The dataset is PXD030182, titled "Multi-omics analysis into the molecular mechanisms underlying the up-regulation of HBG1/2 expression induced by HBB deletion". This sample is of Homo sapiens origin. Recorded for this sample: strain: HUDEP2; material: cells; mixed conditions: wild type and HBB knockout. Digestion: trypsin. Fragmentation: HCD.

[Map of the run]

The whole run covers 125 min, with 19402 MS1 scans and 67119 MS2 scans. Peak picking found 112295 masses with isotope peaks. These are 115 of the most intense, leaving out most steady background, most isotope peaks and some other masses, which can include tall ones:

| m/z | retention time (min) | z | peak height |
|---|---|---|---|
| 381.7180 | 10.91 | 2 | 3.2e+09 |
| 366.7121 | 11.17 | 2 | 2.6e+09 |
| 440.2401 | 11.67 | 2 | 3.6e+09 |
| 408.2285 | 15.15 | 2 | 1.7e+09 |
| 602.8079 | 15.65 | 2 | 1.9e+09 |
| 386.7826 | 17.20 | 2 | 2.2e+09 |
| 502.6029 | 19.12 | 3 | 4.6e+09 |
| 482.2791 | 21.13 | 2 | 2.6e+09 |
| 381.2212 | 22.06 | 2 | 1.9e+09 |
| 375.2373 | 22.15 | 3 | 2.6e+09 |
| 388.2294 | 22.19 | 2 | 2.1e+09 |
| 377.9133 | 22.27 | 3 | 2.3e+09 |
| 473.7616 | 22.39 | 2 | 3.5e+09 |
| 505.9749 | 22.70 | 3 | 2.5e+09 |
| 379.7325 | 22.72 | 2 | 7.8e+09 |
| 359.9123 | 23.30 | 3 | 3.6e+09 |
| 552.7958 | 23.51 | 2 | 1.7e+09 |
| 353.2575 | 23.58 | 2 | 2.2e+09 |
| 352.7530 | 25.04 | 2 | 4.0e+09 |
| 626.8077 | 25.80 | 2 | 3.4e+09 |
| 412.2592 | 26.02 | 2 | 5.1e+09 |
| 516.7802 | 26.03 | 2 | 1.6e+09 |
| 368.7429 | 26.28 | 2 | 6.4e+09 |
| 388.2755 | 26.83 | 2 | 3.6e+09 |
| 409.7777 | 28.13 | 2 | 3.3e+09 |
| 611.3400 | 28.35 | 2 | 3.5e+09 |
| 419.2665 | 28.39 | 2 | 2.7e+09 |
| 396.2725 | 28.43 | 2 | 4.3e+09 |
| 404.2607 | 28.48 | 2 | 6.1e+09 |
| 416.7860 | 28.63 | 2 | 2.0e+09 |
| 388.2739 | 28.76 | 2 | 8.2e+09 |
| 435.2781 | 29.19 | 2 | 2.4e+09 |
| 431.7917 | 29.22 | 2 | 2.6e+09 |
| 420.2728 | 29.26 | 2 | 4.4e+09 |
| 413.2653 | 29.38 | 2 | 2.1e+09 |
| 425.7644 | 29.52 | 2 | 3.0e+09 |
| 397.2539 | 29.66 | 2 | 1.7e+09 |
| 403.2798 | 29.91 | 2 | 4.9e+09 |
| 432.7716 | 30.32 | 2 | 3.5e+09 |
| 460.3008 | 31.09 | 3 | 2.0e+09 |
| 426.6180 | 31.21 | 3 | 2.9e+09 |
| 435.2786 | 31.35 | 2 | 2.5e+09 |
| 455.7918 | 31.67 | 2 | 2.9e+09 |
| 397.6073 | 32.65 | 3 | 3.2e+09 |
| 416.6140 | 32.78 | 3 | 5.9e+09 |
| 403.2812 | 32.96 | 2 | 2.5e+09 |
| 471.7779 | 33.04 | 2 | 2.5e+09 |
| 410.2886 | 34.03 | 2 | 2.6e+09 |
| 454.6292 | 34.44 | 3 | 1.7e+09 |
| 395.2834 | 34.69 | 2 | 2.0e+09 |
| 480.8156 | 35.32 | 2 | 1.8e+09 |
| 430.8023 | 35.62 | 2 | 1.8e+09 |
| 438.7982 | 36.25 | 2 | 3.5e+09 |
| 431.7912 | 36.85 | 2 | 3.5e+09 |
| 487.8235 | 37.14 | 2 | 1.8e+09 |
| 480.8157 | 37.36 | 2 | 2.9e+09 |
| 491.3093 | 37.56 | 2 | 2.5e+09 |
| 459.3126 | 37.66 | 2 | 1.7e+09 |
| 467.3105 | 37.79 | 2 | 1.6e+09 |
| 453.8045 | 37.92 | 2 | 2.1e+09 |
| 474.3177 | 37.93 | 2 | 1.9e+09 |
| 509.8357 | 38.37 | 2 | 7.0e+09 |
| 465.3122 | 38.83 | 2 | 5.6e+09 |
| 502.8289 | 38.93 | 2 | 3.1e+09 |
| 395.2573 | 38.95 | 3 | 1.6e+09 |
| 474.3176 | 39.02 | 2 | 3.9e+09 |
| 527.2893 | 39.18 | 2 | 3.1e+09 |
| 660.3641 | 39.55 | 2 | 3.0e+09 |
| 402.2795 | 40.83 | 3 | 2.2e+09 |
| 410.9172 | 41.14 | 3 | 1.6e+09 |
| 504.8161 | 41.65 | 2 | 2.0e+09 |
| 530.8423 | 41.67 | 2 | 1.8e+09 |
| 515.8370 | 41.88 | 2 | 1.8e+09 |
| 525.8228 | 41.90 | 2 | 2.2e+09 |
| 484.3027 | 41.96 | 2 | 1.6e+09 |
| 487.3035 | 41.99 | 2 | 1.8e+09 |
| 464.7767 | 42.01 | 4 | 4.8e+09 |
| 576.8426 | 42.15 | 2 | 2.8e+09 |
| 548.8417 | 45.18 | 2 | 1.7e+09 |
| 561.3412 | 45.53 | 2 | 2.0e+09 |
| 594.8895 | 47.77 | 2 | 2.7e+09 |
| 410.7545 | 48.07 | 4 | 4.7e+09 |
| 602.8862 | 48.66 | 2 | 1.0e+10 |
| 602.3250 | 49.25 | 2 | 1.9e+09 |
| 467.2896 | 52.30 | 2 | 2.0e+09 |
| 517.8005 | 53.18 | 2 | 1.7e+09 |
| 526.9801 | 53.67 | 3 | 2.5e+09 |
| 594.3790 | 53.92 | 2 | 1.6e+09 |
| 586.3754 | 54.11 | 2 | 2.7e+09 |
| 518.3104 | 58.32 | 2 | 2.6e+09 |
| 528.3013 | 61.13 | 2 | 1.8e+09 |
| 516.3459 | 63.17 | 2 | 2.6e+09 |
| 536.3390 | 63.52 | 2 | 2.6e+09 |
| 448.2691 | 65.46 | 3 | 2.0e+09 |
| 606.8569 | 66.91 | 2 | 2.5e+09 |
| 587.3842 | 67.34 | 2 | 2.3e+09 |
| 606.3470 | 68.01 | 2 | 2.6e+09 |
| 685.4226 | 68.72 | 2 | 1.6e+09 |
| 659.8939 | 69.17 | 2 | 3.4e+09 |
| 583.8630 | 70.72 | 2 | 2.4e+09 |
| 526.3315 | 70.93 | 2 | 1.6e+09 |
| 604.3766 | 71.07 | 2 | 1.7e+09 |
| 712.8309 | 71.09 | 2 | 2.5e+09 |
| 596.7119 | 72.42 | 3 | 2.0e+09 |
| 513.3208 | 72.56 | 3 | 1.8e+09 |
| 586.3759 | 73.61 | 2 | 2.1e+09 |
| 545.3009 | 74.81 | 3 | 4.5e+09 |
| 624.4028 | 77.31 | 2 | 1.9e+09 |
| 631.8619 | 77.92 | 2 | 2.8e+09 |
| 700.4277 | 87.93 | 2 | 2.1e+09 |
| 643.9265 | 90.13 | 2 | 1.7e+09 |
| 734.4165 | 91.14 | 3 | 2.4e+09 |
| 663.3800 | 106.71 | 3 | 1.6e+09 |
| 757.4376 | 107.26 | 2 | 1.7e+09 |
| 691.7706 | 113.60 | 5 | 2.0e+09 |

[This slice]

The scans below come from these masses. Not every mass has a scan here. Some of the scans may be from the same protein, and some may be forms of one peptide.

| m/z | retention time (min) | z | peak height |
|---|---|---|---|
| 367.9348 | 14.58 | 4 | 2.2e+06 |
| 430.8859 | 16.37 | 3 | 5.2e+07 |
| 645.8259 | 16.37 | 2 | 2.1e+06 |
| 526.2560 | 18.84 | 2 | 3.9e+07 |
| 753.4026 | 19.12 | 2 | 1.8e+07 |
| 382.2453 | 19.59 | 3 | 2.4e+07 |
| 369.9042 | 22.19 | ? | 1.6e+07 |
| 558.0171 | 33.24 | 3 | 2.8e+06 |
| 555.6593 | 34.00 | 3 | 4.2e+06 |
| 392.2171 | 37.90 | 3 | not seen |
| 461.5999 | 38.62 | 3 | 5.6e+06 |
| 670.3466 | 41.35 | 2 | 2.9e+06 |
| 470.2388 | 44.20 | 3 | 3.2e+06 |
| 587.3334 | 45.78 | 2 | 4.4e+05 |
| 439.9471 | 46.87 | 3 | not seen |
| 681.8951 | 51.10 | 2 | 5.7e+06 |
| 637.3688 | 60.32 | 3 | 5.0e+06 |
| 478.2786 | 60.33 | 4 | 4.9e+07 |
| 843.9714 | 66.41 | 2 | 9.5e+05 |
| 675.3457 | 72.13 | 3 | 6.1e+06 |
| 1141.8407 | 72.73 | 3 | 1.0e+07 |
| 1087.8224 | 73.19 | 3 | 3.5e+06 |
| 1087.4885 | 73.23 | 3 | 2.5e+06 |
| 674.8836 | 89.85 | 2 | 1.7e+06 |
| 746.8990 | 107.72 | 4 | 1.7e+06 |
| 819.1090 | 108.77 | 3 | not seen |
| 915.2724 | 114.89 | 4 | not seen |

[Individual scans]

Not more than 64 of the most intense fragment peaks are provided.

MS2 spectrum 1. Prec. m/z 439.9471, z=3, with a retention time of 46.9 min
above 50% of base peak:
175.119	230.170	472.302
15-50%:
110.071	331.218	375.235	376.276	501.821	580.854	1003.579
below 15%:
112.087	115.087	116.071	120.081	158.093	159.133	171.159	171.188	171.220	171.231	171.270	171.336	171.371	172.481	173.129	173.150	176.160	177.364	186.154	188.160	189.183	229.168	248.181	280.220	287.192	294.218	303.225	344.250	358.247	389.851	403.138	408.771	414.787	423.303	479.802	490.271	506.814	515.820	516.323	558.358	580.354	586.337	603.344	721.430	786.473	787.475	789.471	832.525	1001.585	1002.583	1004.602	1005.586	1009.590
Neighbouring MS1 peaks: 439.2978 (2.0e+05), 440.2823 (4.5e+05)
First choice: [TMT6plex]-K[TMT6plex]QLDSLR
Assignment confidence: 80%
Could also be: something unlisted 20%
Source protein: N(6)-adenosine-methyltransferase catalytic subunit METTL3 (METTL3, Q86U44), if the peptide is right
Marked peaks:
| m/z | ion |
|---|---|
| 112.087 | imm(R-NH3) |
| 158.093 | y1-NH3+ |
| 175.119 | y1+ |
| 230.170 | tag ion |
| 294.218 | b1++ |
| 358.247 | b2++ |
| 375.235 | y3+ |
| 414.787 | b3++ |
| 472.302 | b4++ |
| 506.814 | b5-H2O++ |
| 515.820 | b5++ |
| 516.323 | b5++ isotope |
| 603.344 | y5+ |

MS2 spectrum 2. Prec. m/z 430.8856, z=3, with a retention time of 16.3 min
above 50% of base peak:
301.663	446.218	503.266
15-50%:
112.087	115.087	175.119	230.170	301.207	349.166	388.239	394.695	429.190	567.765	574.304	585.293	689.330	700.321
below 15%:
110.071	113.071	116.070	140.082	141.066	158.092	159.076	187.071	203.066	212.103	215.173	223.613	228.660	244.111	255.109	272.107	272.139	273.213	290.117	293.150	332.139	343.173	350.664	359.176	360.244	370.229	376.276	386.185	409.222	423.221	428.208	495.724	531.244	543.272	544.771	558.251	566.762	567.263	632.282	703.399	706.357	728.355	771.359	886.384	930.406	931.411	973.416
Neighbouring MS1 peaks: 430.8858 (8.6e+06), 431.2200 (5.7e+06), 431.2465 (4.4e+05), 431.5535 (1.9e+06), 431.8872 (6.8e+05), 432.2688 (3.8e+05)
First choice: [+229.1629]-ASDADRPC[+71.0371]R
Assignment confidence: 90%
Source protein: N(6)-adenosine-methyltransferase catalytic subunit METTL3 (METTL3, Q86U44)
Marked peaks:
| m/z | ion |
|---|---|
| 112.087 | imm(R-NH3) |
| 158.092 | y1-NH3+ |
| 159.076 | DA-CO internal |
| 175.119 | y1+ |
| 187.071 | DA internal |
| 203.066 | SD internal |
| 223.613 | y3++ |
| 230.170 | tag ion |
| 244.111 | PC[+71.0371]-CO internal |
| 272.107 | PC[+71.0371] internal |
| 273.213 | a1+ |
| 293.150 | y4-NH3++ |
| 301.207 | b1+ |
| 301.663 | y4++ |
| 332.139 | y2-NH3+ |
| 343.173 | ADR internal |
| 349.166 | y2+ |
| 350.664 | y5-NH3++ |
| 359.176 | y5++ |
| 360.244 | a2+ |
| 370.229 | b2-H2O+ |
| 386.185 | y6-NH3++ |
| 388.239 | b2+ |
| 394.695 | y6++ |
| 423.221 | b6++ |
| 428.208 | y3-H2O+ |
| 429.190 | y3-NH3+ |
| 446.218 | y3+ |
| 495.724 | y8++ |
| 503.266 | b3+ |
| 574.304 | b4+ |
| 585.293 | y4-NH3+ |
| 689.330 | b5+ |
| 700.321 | y5-NH3+ |
| 771.359 | y6-NH3+ |
| 886.384 | y7-NH3+ |
| 973.416 | y8-NH3+ |

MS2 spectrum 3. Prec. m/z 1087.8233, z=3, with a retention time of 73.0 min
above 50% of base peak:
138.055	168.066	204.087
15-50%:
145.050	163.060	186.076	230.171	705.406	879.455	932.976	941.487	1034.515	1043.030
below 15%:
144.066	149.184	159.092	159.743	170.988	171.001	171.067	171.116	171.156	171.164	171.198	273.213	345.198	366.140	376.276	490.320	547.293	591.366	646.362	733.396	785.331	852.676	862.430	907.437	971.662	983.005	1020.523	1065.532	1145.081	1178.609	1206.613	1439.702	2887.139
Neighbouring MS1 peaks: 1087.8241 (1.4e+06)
First choice: [+229.1629]-N[+1378.4757]VSC[+71.0371]LWC[+71.0371]NTNK[+229.1629] via the M+1 peak
Assignment confidence: 90%
Source protein: Pituitary tumor-transforming gene 1 protein-interacting protein (PTTG1IP, P53801)
Marked peaks:
| m/z | ion |
|---|---|
| 138.055 | HexNAc fragment |
| 144.066 | HexNAc fragment |
| 159.092 | imm(W) |
| 168.066 | HexNAc-2H2O |
| 186.076 | HexNAc-H2O |
| 204.087 | HexNAc |
| 230.171 | tag ion |
| 366.140 | HexHexNAc |
| 376.276 | y1+ |
| 490.320 | y2+ |
| 591.366 | y3+ |
| 705.406 | y4+ |
| 862.430 | y5-NH3+ |
| 879.455 | y5+ |
| 941.487 | Y0++ |
| 1043.030 | Y1++ |
| 1065.532 | y6+ |
| 1178.609 | y7+ |
| 1439.702 | y9+ |

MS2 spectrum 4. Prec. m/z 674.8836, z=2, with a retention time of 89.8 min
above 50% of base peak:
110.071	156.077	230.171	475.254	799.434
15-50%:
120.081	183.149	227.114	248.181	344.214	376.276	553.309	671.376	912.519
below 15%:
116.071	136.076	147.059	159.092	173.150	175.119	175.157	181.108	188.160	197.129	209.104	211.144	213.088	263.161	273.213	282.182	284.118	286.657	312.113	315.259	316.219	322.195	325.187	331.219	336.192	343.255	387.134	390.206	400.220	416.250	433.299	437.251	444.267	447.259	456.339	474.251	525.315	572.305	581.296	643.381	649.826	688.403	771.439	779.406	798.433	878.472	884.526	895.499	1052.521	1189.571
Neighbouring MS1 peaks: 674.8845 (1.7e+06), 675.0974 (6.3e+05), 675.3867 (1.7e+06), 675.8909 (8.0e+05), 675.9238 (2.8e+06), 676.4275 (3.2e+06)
First choice: [TMT6plex]-NMPVQLPLAH
Assignment confidence: 99%
Source protein: DNA-directed RNA polymerase III subunit RPC4 (POLR3D, P05423)
Marked peaks:
| m/z | ion |
|---|---|
| 110.071 | imm(H) |
| 156.077 | y1+ |
| 183.149 | LP-CO internal |
| 197.129 | PV internal |
| 209.104 | y2-H2O+ |
| 211.144 | LP internal |
| 227.114 | y2+ |
| 230.171 | tag ion |
| 282.182 | PLA internal |
| 316.219 | a1+ |
| 325.187 | PVQ internal |
| 344.214 | b1+ |
| 437.251 | y4+ |
| 447.259 | a2+ |
| 475.254 | b2+ |
| 572.305 | b3+ |
| 643.381 | a4+ |
| 671.376 | b4+ |
| 771.439 | a5+ |
| 799.434 | b5+ |
| 884.526 | a6+ |
| 895.499 | b6-NH3+ |
| 912.519 | b6+ |

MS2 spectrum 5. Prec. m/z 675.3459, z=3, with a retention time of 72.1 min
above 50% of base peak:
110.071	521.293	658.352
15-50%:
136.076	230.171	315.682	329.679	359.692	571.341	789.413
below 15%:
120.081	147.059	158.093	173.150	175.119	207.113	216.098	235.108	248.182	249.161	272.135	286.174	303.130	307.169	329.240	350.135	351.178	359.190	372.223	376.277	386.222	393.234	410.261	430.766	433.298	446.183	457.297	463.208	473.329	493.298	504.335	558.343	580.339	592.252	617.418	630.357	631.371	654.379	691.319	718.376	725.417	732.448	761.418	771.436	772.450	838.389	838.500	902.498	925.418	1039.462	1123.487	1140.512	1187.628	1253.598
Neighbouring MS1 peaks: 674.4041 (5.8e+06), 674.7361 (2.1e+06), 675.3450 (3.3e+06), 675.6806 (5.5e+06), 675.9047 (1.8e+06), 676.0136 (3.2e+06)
First choice: [+229.1629]-YQHLITNSFVEC[+71.0371]NR
Assignment confidence: 90%
Source protein: E3 ubiquitin-protein ligase ARIH1 (ARIH1, Q9Y4X5)
Marked peaks:
| m/z | ion |
|---|---|
| 110.071 | imm(H) |
| 120.081 | imm(F) |
| 136.076 | imm(Y) |
| 158.093 | y1-NH3+ |
| 175.119 | y1+ |
| 207.113 | SF-CO internal |
| 216.098 | TN internal |
| 230.171 | tag ion |
| 235.108 | SF internal |
| 272.135 | y2-NH3+ |
| 303.130 | TNS internal |
| 329.679 | b3++ |
| 386.222 | b4++ |
| 393.234 | b1+ |
| 446.183 | y3-NH3+ |
| 463.208 | y3+ |
| 493.298 | a2+ |
| 521.293 | b2+ |
| 592.252 | y4+ |
| 630.357 | a3+ |
| 658.352 | b3+ |
| 691.319 | y5+ |
| 771.436 | b4+ |
| 838.389 | y6+ |
| 925.418 | y7+ |
| 1039.462 | y8+ |
| 1123.487 | y9-NH3+ |
| 1140.512 | y9+ |
| 1253.598 | y10+ |

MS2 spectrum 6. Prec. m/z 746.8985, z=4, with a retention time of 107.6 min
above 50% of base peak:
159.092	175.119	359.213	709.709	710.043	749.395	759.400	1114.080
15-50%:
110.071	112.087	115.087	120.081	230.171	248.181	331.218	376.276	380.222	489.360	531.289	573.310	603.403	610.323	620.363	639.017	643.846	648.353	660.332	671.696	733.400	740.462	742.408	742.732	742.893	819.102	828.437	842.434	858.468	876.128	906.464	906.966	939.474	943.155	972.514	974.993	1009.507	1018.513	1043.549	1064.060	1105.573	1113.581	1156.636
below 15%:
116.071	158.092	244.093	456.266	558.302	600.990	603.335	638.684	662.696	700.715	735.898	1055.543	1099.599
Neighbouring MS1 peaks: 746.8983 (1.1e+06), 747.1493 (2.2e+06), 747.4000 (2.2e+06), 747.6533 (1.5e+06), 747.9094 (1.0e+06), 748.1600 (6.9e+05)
First choice: [TMT6plex]-EPFRPGSFRPNWQLANVVENIER
Assignment confidence: 99%
Source protein: Tripartite motif-containing protein 10 (TRIM10, Q9UDY6)
Marked peaks:
| m/z | ion |
|---|---|
| 112.087 | imm(R-NH3) |
| 120.081 | imm(F) |
| 158.092 | y1-NH3+ |
| 159.092 | imm(W) |
| 175.119 | y1+ |
| 230.171 | tag ion |
| 244.093 | EN internal |
| 331.218 | a1+ |
| 359.213 | b1+ |
| 380.222 | b4++ |
| 456.266 | b2+ |
| 531.289 | y4+ |
| 603.335 | b3+ |
| 610.323 | b13+++ |
| 643.846 | b9-NH3++ |
| 660.332 | y5+ |
| 671.696 | b15+++ |
| 709.709 | b16+++ |
| 710.043 | b16+++ isotope |
| 742.732 | b17+++ |
| 749.395 | b11-NH3++ |
| 759.400 | y6+ |
| 842.434 | b12-NH3++ |
| 858.468 | y7+ |
| 876.128 | y22+++ |
| 906.464 | b13-NH3++ |
| 906.966 | b13-NH3++ isotope |
| 972.514 | y8+ |
| 1043.549 | y9+ |
| 1055.543 | b16-NH3++ |
| 1064.060 | b16++ |
| 1156.636 | y10+ |

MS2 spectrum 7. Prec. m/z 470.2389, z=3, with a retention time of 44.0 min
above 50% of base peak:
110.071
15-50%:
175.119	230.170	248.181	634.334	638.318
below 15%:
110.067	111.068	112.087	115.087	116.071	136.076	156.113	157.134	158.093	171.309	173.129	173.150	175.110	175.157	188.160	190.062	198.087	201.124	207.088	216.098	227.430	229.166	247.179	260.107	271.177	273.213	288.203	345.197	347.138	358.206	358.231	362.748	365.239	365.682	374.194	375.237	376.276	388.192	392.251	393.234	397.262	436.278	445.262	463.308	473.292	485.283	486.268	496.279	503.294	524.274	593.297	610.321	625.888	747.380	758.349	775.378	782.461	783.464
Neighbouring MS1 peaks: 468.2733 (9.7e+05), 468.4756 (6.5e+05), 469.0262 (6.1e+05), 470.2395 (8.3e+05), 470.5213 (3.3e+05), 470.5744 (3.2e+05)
First choice: [TMT6plex]-YMNHMQSLR
Assignment confidence: 99%
Source protein: E3 ubiquitin-protein ligase ARIH1 (ARIH1, Q9Y4X5)
Marked peaks:
| m/z | ion |
|---|---|
| 110.071 | imm(H) |
| 112.087 | imm(R-NH3) |
| 136.076 | imm(Y) |
| 158.093 | y1-NH3+ |
| 173.129 | SL-CO internal |
| 175.119 | y1+ |
| 198.087 | QS-H2O internal |
| 201.124 | SL internal |
| 216.098 | QS internal |
| 230.170 | tag ion |
| 260.107 | MQ internal |
| 271.177 | y2-NH3+ |
| 288.203 | y2+ |
| 347.138 | MQS internal |
| 358.206 | y3-NH3+ |
| 365.239 | a1+ |
| 375.237 | y3+ |
| 388.192 | b4++ |
| 393.234 | b1+ |
| 485.283 | y4-H2O+ |
| 486.268 | y4-NH3+ |
| 496.279 | a2+ |
| 503.294 | y4+ |
| 524.274 | b2+ |
| 610.321 | a3+ |
| 634.334 | y5+ |
| 638.318 | b3+ |
| 747.380 | a4+ |
| 758.349 | b4-NH3+ |
| 775.378 | b4+ |

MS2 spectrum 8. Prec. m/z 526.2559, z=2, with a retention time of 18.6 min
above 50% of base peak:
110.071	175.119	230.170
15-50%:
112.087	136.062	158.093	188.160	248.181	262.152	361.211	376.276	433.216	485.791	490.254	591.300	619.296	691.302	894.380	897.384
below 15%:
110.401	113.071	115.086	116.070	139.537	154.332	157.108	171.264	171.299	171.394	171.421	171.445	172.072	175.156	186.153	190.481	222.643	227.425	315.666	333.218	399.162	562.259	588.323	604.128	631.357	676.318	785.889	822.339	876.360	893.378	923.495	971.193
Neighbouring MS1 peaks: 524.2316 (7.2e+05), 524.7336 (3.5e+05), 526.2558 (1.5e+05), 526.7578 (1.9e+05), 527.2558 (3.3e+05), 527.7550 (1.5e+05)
First choice: [TMT6plex]-MEEGNSR
Assignment confidence: 99%
Source protein: Serine incorporator 1 (SERINC1, Q9NRX5)
Marked peaks:
| m/z | ion |
|---|---|
| 112.087 | imm(R-NH3) |
| 157.108 | y1-H2O+ |
| 158.093 | y1-NH3+ |
| 175.119 | y1+ |
| 230.170 | tag ion |
| 262.152 | y2+ |
| 333.218 | a1+ |
| 361.211 | b1+ |
| 433.216 | y4+ |
| 490.254 | b2+ |
| 562.259 | y5+ |
| 591.300 | a3+ |
| 619.296 | b3+ |
| 676.318 | b4+ |
| 691.302 | y6+ |

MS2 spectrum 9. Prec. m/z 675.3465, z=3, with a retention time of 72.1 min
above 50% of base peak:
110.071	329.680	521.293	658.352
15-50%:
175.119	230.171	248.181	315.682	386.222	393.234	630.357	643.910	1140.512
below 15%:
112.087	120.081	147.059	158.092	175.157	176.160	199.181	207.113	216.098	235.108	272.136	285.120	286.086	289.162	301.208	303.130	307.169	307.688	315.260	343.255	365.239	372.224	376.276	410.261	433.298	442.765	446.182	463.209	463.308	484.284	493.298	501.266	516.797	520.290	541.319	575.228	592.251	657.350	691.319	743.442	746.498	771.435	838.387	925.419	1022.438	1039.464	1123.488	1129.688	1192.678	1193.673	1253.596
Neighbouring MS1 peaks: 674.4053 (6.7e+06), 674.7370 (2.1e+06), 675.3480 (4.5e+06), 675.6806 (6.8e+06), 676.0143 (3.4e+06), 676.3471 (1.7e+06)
Same precursor as scan 5 and at about the same time. Recurring here: scan 5's y3+, y4+, y5+, y6+, y7+, y8+, y9+ and y10+.
First choice: [+229.1629]-YQHLITNSFVEC[+71.0371]NR
Assignment confidence: 90%
Source protein: E3 ubiquitin-protein ligase ARIH1 (ARIH1, Q9Y4X5)
Marked peaks:
| m/z | ion |
|---|---|
| 110.071 | imm(H) |
| 112.087 | imm(R-NH3) |
| 120.081 | imm(F) |
| 158.092 | y1-NH3+ |
| 175.119 | y1+ |
| 207.113 | SF-CO internal |
| 216.098 | TN internal |
| 230.171 | tag ion |
| 235.108 | SF internal |
| 272.136 | y2-NH3+ |
| 285.120 | TNS-H2O internal |
| 289.162 | y2+ |
| 303.130 | TNS internal |
| 329.680 | b3++ |
| 365.239 | a1+ |
| 386.222 | b4++ |
| 393.234 | b1+ |
| 442.765 | b5++ |
| 446.182 | y3-NH3+ |
| 463.209 | y3+ |
| 484.284 | b6-H2O++ |
| 493.298 | a2+ |
| 521.293 | b2+ |
| 575.228 | y4-NH3+ |
| 592.251 | y4+ |
| 630.357 | a3+ |
| 658.352 | b3+ |
| 691.319 | y5+ |
| 743.442 | a4+ |
| 771.435 | b4+ |
| 838.387 | y6+ |
| 925.419 | y7+ |
| 1022.438 | y8-NH3+ |
| 1039.464 | y8+ |
| 1123.488 | y9-NH3+ |
| 1140.512 | y9+ |
| 1253.596 | y10+ |

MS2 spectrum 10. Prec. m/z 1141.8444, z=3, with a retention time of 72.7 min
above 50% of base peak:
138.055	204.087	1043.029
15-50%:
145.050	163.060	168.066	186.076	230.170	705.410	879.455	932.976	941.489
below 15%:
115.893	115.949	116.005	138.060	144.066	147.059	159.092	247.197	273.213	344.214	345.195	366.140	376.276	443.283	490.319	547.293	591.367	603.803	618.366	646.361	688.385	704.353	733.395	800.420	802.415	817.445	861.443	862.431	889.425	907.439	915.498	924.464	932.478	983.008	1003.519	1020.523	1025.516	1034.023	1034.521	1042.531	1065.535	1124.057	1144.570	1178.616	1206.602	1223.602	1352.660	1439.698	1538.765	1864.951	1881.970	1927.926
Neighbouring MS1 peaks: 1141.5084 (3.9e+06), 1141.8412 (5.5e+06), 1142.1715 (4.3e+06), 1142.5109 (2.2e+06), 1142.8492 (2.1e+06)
First choice: [+229.1629]-N[+1540.5285]VSC[+71.0371]LWC[+71.0371]NTNK[+229.1629] via the M+1 peak
Assignment confidence: 90%
Source protein: Pituitary tumor-transforming gene 1 protein-interacting protein (PTTG1IP, P53801)
Marked peaks:
| m/z | ion |
|---|---|
| 138.055 | HexNAc fragment |
| 144.066 | HexNAc fragment |
| 159.092 | imm(W) |
| 168.066 | HexNAc-2H2O |
| 186.076 | HexNAc-H2O |
| 204.087 | HexNAc |
| 230.170 | tag ion |
| 344.214 | b1+ |
| 366.140 | HexHexNAc |
| 376.276 | y1+ |
| 443.283 | b2+ |
| 490.319 | y2+ |
| 591.367 | y3+ |
| 688.385 | y4-NH3+ |
| 704.353 | b4+ |
| 705.410 | y4+ |
| 800.420 | b5-NH3+ |
| 817.445 | b5+ |
| 861.443 | y5-H2O+ |
| 862.431 | y5-NH3+ |
| 879.455 | y5+ |
| 941.489 | Y0++ |
| 1003.519 | b6+ |
| 1043.029 | Y1++ |
| 1065.535 | y6+ |
| 1144.570 | Y2++ |
| 1178.616 | y7+ |
| 1352.660 | y8+ |
| 1439.698 | y9+ |
| 1538.765 | y10+ |
| 1881.970 | Y0+ |

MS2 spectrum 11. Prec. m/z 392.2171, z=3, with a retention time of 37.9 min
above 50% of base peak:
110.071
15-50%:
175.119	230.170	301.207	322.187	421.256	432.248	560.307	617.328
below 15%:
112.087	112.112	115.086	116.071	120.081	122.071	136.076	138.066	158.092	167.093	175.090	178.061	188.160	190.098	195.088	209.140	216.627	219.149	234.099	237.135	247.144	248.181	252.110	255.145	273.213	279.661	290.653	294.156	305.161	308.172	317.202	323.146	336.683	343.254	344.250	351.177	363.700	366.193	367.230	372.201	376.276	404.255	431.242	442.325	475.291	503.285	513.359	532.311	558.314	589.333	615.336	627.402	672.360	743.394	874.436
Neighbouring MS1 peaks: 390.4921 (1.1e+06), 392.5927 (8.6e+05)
First choice: [TMT6plex]-AMAGGHVFR
Assignment confidence: 99%
Source protein: Headcase protein homolog (HECA, Q9UBI9)
Marked peaks:
| m/z | ion |
|---|---|
| 110.071 | imm(H) |
| 112.087 | imm(R-NH3) |
| 120.081 | imm(F) |
| 158.092 | y1-NH3+ |
| 167.093 | GH-CO internal |
| 175.119 | y1+ |
| 195.088 | GH internal |
| 209.140 | HV-CO internal |
| 219.149 | VF-CO internal |
| 230.170 | tag ion |
| 237.135 | HV internal |
| 247.144 | VF internal |
| 252.110 | GGH internal |
| 273.213 | a1+ |
| 279.661 | y4++ |
| 294.156 | GHV internal |
| 301.207 | b1+ |
| 305.161 | y2-NH3+ |
| 308.172 | y5++ |
| 322.187 | y2+ |
| 323.146 | AGGH internal |
| 336.683 | y6++ |
| 351.177 | GGHV internal |
| 372.201 | y7++ |
| 404.255 | a2+ |
| 421.256 | y3+ |
| 432.248 | b2+ |
| 475.291 | a3+ |
| 503.285 | b3+ |
| 532.311 | a4+ |
| 558.314 | y4+ |
| 560.307 | b4+ |
| 589.333 | a5+ |
| 615.336 | y5+ |
| 617.328 | b5+ |
| 672.360 | y6+ |
| 743.394 | y7+ |
| 874.436 | y8+ |

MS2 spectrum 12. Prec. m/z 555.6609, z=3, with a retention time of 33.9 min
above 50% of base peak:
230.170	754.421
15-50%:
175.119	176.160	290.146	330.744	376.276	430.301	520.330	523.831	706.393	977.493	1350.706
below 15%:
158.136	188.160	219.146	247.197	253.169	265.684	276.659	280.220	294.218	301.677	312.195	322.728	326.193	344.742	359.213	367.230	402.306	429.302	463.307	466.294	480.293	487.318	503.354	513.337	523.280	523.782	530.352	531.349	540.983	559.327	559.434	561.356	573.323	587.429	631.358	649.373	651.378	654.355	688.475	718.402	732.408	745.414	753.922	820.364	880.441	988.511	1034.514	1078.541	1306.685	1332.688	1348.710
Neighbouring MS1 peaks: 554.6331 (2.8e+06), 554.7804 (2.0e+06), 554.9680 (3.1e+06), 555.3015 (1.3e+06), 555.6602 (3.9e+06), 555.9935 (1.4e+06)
First choice: [+229.1629]-K[+229.1629]TPC[+71.0371]GEGSK[+229.1629]
Assignment confidence: 90%
Source protein: Small ribosomal subunit protein uS10 (RPS20, P60866)
Marked peaks:
| m/z | ion |
|---|---|
| 230.170 | tag ion |
| 294.218 | b1++ |
| 344.742 | b2++ |
| 376.276 | y1+ |
| 463.307 | y2+ |
| 480.293 | b4++ |
| 520.330 | y3+ |
| 559.434 | a1+ |
| 573.323 | b6++ |
| 587.429 | b1+ |
| 631.358 | y4-H2O+ |
| 649.373 | y4+ |
| 688.475 | b2+ |
| 706.393 | y5+ |
| 880.441 | y6+ |
| 977.493 | y7+ |
| 1078.541 | y8+ |

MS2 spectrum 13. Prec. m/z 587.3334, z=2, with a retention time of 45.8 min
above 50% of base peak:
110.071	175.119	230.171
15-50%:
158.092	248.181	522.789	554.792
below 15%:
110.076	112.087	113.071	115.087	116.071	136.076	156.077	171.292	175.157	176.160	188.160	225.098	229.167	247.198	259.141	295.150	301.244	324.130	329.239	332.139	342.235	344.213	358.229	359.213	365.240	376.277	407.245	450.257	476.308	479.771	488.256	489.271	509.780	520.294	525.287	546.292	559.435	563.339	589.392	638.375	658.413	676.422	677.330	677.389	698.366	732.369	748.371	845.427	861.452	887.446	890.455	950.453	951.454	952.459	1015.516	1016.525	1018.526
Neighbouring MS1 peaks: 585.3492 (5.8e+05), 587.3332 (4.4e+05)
First choice: [TMT6plex]-VFLSHADR
Assignment confidence: 95%
Source protein: Cyclin-dependent kinase 8 (CDK8, P49336)
Marked peaks:
| m/z | ion |
|---|---|
| 110.071 | imm(H) |
| 112.087 | imm(R-NH3) |
| 158.092 | y1-NH3+ |
| 175.119 | y1+ |
| 230.171 | tag ion |
| 301.244 | a1+ |
| 324.130 | HAD internal |
| 329.239 | b1+ |
| 407.245 | b5++ |
| 476.308 | b2+ |
| 589.392 | b3+ |
| 658.413 | b4-H2O+ |
| 676.422 | b4+ |
| 845.427 | y7+ |

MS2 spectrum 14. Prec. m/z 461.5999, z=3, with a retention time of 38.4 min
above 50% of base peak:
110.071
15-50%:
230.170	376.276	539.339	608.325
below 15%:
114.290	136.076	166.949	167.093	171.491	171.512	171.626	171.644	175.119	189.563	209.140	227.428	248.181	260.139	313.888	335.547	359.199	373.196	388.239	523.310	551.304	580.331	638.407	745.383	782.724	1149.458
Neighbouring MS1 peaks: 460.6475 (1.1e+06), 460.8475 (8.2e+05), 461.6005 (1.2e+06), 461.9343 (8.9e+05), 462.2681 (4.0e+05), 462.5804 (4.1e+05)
First choice: [TMT6plex]-GTYGHVYK[TMT6plex]
Assignment confidence: 99%
Source protein: Cyclin-dependent kinase 8 (CDK8, P49336) (or a close relative)
Marked peaks:
| m/z | ion |
|---|---|
| 110.071 | imm(H) |
| 136.076 | imm(Y) |
| 230.170 | tag ion |
| 373.196 | b5++ |
| 376.276 | y1+ |
| 388.239 | b2+ |
| 523.310 | a3+ |
| 539.339 | y2+ |
| 551.304 | b3+ |
| 580.331 | a4+ |
| 608.325 | b4+ |
| 638.407 | y3+ |
| 745.383 | b5+ |

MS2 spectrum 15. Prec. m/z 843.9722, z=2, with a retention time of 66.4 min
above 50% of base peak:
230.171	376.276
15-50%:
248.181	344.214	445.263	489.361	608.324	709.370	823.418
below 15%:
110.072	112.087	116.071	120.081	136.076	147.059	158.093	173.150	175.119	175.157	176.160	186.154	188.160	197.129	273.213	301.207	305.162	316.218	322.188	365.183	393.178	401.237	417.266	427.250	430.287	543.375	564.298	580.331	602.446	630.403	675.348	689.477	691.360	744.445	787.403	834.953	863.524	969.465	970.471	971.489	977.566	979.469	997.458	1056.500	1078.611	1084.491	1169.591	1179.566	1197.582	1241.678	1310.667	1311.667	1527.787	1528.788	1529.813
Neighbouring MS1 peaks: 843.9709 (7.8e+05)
First choice: [+229.1629]-NTYTNC[+71.0371]SLIK[+229.1629] via the M+1 peak
Assignment confidence: 90%
Source protein: Cyclin-dependent kinase 8 (CDK8, P49336)
Marked peaks:
| m/z | ion |
|---|---|
| 136.076 | imm(Y) |
| 230.171 | tag ion |
| 316.218 | a1+ |
| 344.214 | b1+ |
| 376.276 | y1+ |
| 417.266 | a2+ |
| 427.250 | b2-H2O+ |
| 445.263 | b2+ |
| 489.361 | y2+ |
| 580.331 | a3+ |
| 602.446 | y3+ |
| 608.324 | b3+ |
| 689.477 | y4+ |
| 691.360 | b4-H2O+ |
| 709.370 | b4+ |
| 823.418 | b5+ |
| 834.953 | parent-NH3++ |
| 863.524 | y5+ |
| 969.465 | a6+ |
| 970.471 | a6+ isotope |
| 977.566 | y6+ |
| 997.458 | b6+ |
| 1056.500 | a7+ |
| 1078.611 | y7+ |
| 1084.491 | b7+ |
| 1169.591 | a8+ |
| 1179.566 | b8-H2O+ |
| 1197.582 | b8+ |
| 1241.678 | y8+ |
| 1310.667 | b9+ |
| 1311.667 | b9+ isotope |

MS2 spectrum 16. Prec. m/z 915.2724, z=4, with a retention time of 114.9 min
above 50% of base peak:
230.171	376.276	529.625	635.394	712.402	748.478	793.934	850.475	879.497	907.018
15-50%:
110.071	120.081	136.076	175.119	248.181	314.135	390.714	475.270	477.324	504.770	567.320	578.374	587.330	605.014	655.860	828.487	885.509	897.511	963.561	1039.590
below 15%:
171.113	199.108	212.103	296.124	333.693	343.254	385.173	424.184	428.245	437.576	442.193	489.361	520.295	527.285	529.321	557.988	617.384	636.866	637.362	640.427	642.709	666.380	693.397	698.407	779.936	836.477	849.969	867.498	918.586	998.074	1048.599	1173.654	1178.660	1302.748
First choice: [TMT6plex]-EIDK[TMT6plex]NDHLYILLSTLEPTDAGILGTTK[TMT6plex]
Assignment confidence: 99%
Source protein: Melanoma-associated antigen D2 (MAGED2, Q9UNF1)
Marked peaks:
| m/z | ion |
|---|---|
| 110.071 | imm(H) |
| 136.076 | imm(Y) |
| 171.113 | GI internal |
| 199.108 | PT internal |
| 230.171 | tag ion |
| 296.124 | PTD-H2O internal |
| 314.135 | PTD internal |
| 376.276 | y1+ |
| 385.173 | PTDA internal |
| 437.576 | b7+++ |
| 442.193 | PTDAG internal |
| 475.270 | b8+++ |
| 477.324 | y2+ |
| 529.625 | b9+++ |
| 567.320 | b10+++ |
| 578.374 | y3+ |
| 587.330 | b3+ |
| 605.014 | b11+++ |
| 617.384 | y4-H2O+ |
| 635.394 | y4+ |
| 642.709 | b12+++ |
| 655.860 | b7++ |
| 712.402 | b8++ |
| 748.478 | y5+ |
| 793.934 | b9++ |
| 850.475 | b10++ |
| 907.018 | b11++ |
| 918.586 | y7+ |
| 963.561 | b12++ |
| 998.074 | b13-H2O++ |
| 1048.599 | b14-H2O++ |
| 1173.654 | b6+ |
| 1178.660 | b16++ |
| 1302.748 | y11+ |

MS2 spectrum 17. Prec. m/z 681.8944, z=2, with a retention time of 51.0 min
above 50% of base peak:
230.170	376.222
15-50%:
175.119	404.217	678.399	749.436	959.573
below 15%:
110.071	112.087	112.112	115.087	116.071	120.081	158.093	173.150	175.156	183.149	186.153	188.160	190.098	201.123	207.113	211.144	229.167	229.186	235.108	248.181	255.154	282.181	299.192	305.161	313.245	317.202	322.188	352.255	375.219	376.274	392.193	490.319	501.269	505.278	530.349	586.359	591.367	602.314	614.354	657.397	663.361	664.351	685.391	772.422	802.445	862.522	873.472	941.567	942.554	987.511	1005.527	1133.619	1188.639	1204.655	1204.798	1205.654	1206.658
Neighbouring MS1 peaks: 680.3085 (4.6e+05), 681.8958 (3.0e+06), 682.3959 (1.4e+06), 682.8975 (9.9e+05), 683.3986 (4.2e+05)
First choice: [+229.1629]-C[+71.0371]PLASTNK[+229.1629]
Assignment confidence: 90%
Source protein: Protein POLR1D, isoform 2 (POLR1D, P0DPB5)
Marked peaks:
| m/z | ion |
|---|---|
| 183.149 | PL-CO internal |
| 211.144 | PL internal |
| 230.170 | tag ion |
| 282.181 | PLA internal |
| 375.219 | y5++ |
| 376.222 | a1+ |
| 376.274 | y1+ |
| 404.217 | b1+ |
| 490.319 | y2+ |
| 501.269 | b2+ |
| 586.359 | a3+ |
| 591.367 | y3+ |
| 614.354 | b3+ |
| 657.397 | a4+ |
| 678.399 | y4+ |
| 685.391 | b4+ |
| 749.436 | y5+ |
| 772.422 | b5+ |
| 862.522 | y6+ |
| 873.472 | b6+ |
| 941.567 | y7-H2O+ |
| 942.554 | y7-NH3+ |
| 959.573 | y7+ |
| 987.511 | b7+ |

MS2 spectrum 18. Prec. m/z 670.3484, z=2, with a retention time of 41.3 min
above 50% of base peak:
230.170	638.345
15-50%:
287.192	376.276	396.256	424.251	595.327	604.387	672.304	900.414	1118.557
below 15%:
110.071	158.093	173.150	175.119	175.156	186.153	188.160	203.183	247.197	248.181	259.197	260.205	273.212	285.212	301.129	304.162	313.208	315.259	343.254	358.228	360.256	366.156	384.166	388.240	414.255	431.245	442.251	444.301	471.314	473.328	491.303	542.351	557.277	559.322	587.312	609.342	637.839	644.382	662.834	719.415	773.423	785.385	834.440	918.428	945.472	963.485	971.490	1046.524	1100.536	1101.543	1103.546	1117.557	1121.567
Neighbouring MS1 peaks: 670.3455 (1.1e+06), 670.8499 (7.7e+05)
First choice: [TMT6plex]-M[Oxidation]EDDIDK[TMT6plex]
Assignment confidence: 90%
Source protein: Polycomb protein EED (EED, O75530)
Marked peaks:
| m/z | ion |
|---|---|
| 230.170 | tag ion |
| 376.276 | y1+ |
| 442.251 | b2-CH4SO+ |
| 491.303 | y2+ |
| 557.277 | b3-CH4SO+ |
| 604.387 | y3+ |
| 638.345 | parent-CH4SO++ |
| 672.304 | b4-CH4SO+ |
| 719.415 | y4+ |
| 785.385 | b5-CH4SO+ |
| 834.440 | y5+ |
| 900.414 | b6-CH4SO+ |
| 945.472 | y6-H2O+ |
| 963.485 | y6+ |

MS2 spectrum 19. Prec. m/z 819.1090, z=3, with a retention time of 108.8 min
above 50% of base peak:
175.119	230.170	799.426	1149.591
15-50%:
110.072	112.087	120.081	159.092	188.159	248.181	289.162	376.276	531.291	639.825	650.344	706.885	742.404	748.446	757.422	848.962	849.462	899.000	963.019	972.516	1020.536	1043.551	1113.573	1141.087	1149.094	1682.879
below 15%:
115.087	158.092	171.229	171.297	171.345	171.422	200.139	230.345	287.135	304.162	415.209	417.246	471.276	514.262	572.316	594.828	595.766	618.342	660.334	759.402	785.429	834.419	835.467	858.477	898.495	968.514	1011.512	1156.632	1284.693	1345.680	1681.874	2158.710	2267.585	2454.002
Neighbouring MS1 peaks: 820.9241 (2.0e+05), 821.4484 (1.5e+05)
Relative to scan 6, this peptide measures about 529.26 Da lighter. The peaks in common include that scan's y1+, y4+, y5+, y6+, y7+, y8+, y9+ and y10+. Shifted by that mass, divided by the ion's charge: scan 6's b16++ to 799.426 (b12++ here).
First choice: [TMT6plex]-PGSFRPNWQLANVVENIER
Assignment confidence: 99%
Source protein: Tripartite motif-containing protein 10 (TRIM10, Q9UDY6)
Marked peaks:
| m/z | ion |
|---|---|
| 112.087 | imm(R-NH3) |
| 120.081 | imm(F) |
| 158.092 | y1-NH3+ |
| 159.092 | imm(W) |
| 175.119 | y1+ |
| 230.170 | tag ion |
| 287.135 | y2-NH3+ |
| 304.162 | y2+ |
| 417.246 | y3+ |
| 471.276 | b3+ |
| 514.262 | y4-NH3+ |
| 531.291 | y4+ |
| 618.342 | b4+ |
| 650.344 | b9++ |
| 660.334 | y5+ |
| 706.885 | b10++ |
| 742.404 | b11++ |
| 757.422 | b5-NH3+ |
| 759.402 | y6+ |
| 799.426 | b12++ |
| 848.962 | b13++ |
| 849.462 | b13++ isotope |
| 858.477 | y7+ |
| 898.495 | b14++ |
| 899.000 | b14++ isotope |
| 963.019 | b15++ |
| 968.514 | b7-NH3+ |
| 972.516 | y8+ |
| 1043.551 | y9+ |
| 1156.632 | y10+ |
| 1284.693 | y11+ |
| 1681.874 | y14+ |

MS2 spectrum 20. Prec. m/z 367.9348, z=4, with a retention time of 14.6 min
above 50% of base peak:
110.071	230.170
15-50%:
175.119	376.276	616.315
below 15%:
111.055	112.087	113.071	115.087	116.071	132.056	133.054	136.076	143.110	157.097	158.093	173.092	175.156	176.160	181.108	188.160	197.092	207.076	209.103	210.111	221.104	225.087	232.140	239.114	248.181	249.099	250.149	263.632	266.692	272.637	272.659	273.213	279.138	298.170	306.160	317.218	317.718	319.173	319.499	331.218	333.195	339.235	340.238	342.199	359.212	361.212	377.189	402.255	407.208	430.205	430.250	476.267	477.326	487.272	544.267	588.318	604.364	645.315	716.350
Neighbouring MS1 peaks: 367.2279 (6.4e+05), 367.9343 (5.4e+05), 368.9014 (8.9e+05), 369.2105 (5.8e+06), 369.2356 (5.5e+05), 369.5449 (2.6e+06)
First choice: [TMT6plex]-EAGEHATHTMR
Assignment confidence: 99%
Source protein: Tripartite motif-containing protein 10 (TRIM10, Q9UDY6)
Marked peaks:
| m/z | ion |
|---|---|
| 110.071 | imm(H) |
| 112.087 | imm(R-NH3) |
| 158.093 | y1-NH3+ |
| 173.092 | AT internal |
| 175.119 | y1+ |
| 181.108 | HA-CO internal |
| 209.103 | HA internal |
| 221.104 | TH-H2O internal |
| 230.170 | tag ion |
| 239.114 | TH internal |
| 263.632 | y4-H2O++ |
| 272.637 | y4++ |
| 306.160 | y2+ |
| 331.218 | a1+ |
| 359.212 | b1+ |
| 377.189 | b5++ |
| 402.255 | a2+ |
| 407.208 | y3+ |
| 430.250 | b2+ |
| 487.272 | b3+ |
| 544.267 | y4+ |
| 588.318 | a4+ |
| 616.315 | b4+ |
| 645.315 | y5+ |
| 716.350 | y6+ |

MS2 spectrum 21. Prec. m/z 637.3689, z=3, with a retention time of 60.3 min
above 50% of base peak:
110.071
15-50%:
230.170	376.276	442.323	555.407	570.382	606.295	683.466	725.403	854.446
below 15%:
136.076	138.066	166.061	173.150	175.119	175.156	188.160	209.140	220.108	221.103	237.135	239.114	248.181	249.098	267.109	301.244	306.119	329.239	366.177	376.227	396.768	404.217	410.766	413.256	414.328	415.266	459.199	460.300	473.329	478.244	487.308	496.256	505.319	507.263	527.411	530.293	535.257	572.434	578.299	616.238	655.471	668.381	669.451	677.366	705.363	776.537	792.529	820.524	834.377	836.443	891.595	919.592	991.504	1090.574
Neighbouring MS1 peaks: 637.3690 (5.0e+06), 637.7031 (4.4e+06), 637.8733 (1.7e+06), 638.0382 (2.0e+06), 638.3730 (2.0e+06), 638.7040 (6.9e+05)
First choice: [TMT6plex]-VLLQHVHEGYEK[TMT6plex]
Assignment confidence: 99%
Source protein: E3 ubiquitin-protein ligase ARIH1 (ARIH1, Q9Y4X5)
Marked peaks:
| m/z | ion |
|---|---|
| 110.071 | imm(H) |
| 136.076 | imm(Y) |
| 209.140 | HV-CO internal |
| 230.170 | tag ion |
| 237.135 | HV internal |
| 239.114 | HE-CO internal |
| 249.098 | HE-H2O internal |
| 267.109 | HE internal |
| 301.244 | a1+ |
| 329.239 | b1+ |
| 366.177 | VHE internal |
| 376.276 | y1+ |
| 410.766 | b5++ |
| 414.328 | a2+ |
| 442.323 | b2+ |
| 460.300 | b6++ |
| 487.308 | y2-H2O+ |
| 496.256 | y6++ |
| 505.319 | y2+ |
| 527.411 | a3+ |
| 555.407 | b3+ |
| 655.471 | a4+ |
| 668.381 | y3+ |
| 683.466 | b4+ |
| 725.403 | y4+ |
| 792.529 | a5+ |
| 820.524 | b5+ |
| 836.443 | y5-H2O+ |
| 854.446 | y5+ |
| 891.595 | a6+ |
| 919.592 | b6+ |
| 991.504 | y6+ |
| 1090.574 | y7+ |

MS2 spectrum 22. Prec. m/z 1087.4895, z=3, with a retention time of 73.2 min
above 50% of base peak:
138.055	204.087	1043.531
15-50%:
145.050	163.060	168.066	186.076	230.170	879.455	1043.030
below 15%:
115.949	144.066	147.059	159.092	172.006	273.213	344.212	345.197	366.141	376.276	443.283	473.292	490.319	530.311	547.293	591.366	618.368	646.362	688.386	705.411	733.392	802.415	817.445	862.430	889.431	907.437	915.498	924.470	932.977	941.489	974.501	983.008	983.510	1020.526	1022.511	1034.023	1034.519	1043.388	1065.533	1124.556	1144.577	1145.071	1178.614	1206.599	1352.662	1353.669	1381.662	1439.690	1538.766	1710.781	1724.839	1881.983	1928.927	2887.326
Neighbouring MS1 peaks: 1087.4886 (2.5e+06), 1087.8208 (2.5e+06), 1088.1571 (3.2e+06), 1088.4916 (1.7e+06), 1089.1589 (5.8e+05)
First choice: [+229.1629]-N[+1378.4757]VSC[+71.0371]LWC[+71.0371]NTNK[+229.1629]
Assignment confidence: 90%
Source protein: Pituitary tumor-transforming gene 1 protein-interacting protein (PTTG1IP, P53801)
Marked peaks:
| m/z | ion |
|---|---|
| 138.055 | HexNAc fragment |
| 144.066 | HexNAc fragment |
| 159.092 | imm(W) |
| 168.066 | HexNAc-2H2O |
| 186.076 | HexNAc-H2O |
| 204.087 | HexNAc |
| 230.170 | tag ion |
| 344.212 | b1+ |
| 366.141 | HexHexNAc |
| 376.276 | y1+ |
| 443.283 | b2+ |
| 473.292 | y2-NH3+ |
| 490.319 | y2+ |
| 530.311 | b3+ |
| 591.366 | y3+ |
| 688.386 | y4-NH3+ |
| 705.411 | y4+ |
| 817.445 | b5+ |
| 862.430 | y5-NH3+ |
| 879.455 | y5+ |
| 941.489 | Y0++ |
| 1043.030 | Y1++ |
| 1043.531 | Y1++ isotope |
| 1065.533 | y6+ |
| 1144.577 | Y2++ |
| 1145.071 | Y2++ isotope |
| 1178.614 | y7+ |
| 1352.662 | y8+ |
| 1353.669 | y8+ isotope |
| 1439.690 | y9+ |
| 1538.766 | y10+ |
| 1881.983 | Y0+ |

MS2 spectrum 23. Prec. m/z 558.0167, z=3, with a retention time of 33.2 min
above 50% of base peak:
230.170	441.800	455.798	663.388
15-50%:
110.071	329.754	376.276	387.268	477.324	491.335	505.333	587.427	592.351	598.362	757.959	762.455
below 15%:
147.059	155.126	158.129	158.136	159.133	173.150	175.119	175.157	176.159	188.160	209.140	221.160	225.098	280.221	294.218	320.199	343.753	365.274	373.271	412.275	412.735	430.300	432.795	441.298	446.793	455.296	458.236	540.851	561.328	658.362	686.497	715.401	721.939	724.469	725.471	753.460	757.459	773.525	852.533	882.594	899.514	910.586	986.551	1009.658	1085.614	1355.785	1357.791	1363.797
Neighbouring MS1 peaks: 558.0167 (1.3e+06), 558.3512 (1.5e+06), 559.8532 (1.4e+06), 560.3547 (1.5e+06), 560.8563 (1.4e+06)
First choice: [TMT6plex]-K[TMT6plex]VSHVADTK[TMT6plex]
Assignment confidence: 99%
Source protein: Melanoma-associated antigen D2 (MAGED2, Q9UNF1)
Marked peaks:
| m/z | ion |
|---|---|
| 110.071 | imm(H) |
| 225.098 | SH internal |
| 230.170 | tag ion |
| 294.218 | b1++ |
| 343.753 | b2++ |
| 376.276 | y1+ |
| 387.268 | b3++ |
| 446.793 | b4-H2O++ |
| 455.798 | b4++ |
| 477.324 | y2+ |
| 505.333 | b5++ |
| 540.851 | b6++ |
| 587.427 | b1+ |
| 592.351 | y3+ |
| 598.362 | b7++ |
| 663.388 | y4+ |
| 686.497 | b2+ |
| 762.455 | y5+ |
| 773.525 | b3+ |
| 882.594 | a4+ |
| 899.514 | y6+ |
| 910.586 | b4+ |
| 986.551 | y7+ |
| 1009.658 | b5+ |
| 1085.614 | y8+ |

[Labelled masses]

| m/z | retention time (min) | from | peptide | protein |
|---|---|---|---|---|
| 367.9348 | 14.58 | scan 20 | [TMT6plex]-EAGEHATHTMR | TRIM10 |
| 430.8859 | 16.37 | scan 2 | [+229.1629]-ASDADRPC[+71.0371]R | METTL3 |
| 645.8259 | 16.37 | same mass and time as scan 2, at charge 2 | [+229.1629]-ASDADRPC[+71.0371]R | METTL3 |
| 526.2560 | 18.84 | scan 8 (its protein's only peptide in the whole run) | [TMT6plex]-MEEGNSR | SERINC1 (rests on one peptide) |
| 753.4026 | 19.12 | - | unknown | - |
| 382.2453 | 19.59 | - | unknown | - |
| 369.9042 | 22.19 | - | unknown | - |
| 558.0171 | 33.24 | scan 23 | [TMT6plex]-K[TMT6plex]VSHVADTK[TMT6plex] | MAGED2 |
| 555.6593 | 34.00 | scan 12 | [+229.1629]-K[+229.1629]TPC[+71.0371]GEGSK[+229.1629] | RPS20 |
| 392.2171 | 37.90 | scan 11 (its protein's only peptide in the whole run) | [TMT6plex]-AMAGGHVFR | HECA (rests on one peptide) |
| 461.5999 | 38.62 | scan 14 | [TMT6plex]-GTYGHVYK[TMT6plex] | CDK8 (or a close relative) |
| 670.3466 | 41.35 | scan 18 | [TMT6plex]-M[Oxidation]EDDIDK[TMT6plex] | EED |
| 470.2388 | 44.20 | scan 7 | [TMT6plex]-YMNHMQSLR | ARIH1 |
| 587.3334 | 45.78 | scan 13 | [TMT6plex]-VFLSHADR | CDK8 |
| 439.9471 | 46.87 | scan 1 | [TMT6plex]-K[TMT6plex]QLDSLR (uncertain) | METTL3, if the peptide is right |
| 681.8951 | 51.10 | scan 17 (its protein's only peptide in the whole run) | [+229.1629]-C[+71.0371]PLASTNK[+229.1629] | POLR1D (rests on one peptide) |
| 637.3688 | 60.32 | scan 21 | [TMT6plex]-VLLQHVHEGYEK[TMT6plex] | ARIH1 |
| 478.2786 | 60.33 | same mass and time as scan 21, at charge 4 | [TMT6plex]-VLLQHVHEGYEK[TMT6plex] | ARIH1 |
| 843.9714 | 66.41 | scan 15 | [+229.1629]-NTYTNC[+71.0371]SLIK[+229.1629] via the M+1 peak | CDK8 |
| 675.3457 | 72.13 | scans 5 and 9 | [+229.1629]-YQHLITNSFVEC[+71.0371]NR | ARIH1 |
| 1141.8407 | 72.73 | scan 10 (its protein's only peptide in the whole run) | [+229.1629]-N[+1540.5285]VSC[+71.0371]LWC[+71.0371]NTNK[+229.1629] via the M+1 peak | PTTG1IP (rests on one peptide) |
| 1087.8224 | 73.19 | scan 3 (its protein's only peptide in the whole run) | [+229.1629]-N[+1378.4757]VSC[+71.0371]LWC[+71.0371]NTNK[+229.1629] via the M+1 peak | PTTG1IP (rests on one peptide) |
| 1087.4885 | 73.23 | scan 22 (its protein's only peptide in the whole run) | [+229.1629]-N[+1378.4757]VSC[+71.0371]LWC[+71.0371]NTNK[+229.1629] | PTTG1IP (rests on one peptide) |
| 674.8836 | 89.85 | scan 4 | [TMT6plex]-NMPVQLPLAH | POLR3D |
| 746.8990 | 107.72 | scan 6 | [TMT6plex]-EPFRPGSFRPNWQLANVVENIER | TRIM10 |
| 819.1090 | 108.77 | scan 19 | [TMT6plex]-PGSFRPNWQLANVVENIER | TRIM10 |
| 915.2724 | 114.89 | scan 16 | [TMT6plex]-EIDK[TMT6plex]NDHLYILLSTLEPTDAGILGTTK[TMT6plex] | MAGED2 |

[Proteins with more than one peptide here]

- Scans 5, 7, 9 and 21: 3 peptides of E3 ubiquitin-protein ligase ARIH1 (ARIH1, Q9Y4X5). These scans cover residues 258-271, 421-429 and 538-549 of its 557 residues.
- Scans 6, 19 and 20: 3 peptides of Tripartite motif-containing protein 10 (TRIM10, Q9UDY6). These scans cover residues 62-84 and 123-133 of its 481 residues.
- Scans 13, 14 and 15: 3 peptides of Cyclin-dependent kinase 8 (CDK8, P49336). These scans cover residues 30-37, 84-91 and 286-295 of its 464 residues. 1 of the peptides could also come from a close relative.
- Scans 16 and 23: 2 peptides of Melanoma-associated antigen D2 (MAGED2, Q9UNF1). These scans cover residues 125-133 and 338-364 of its 606 residues.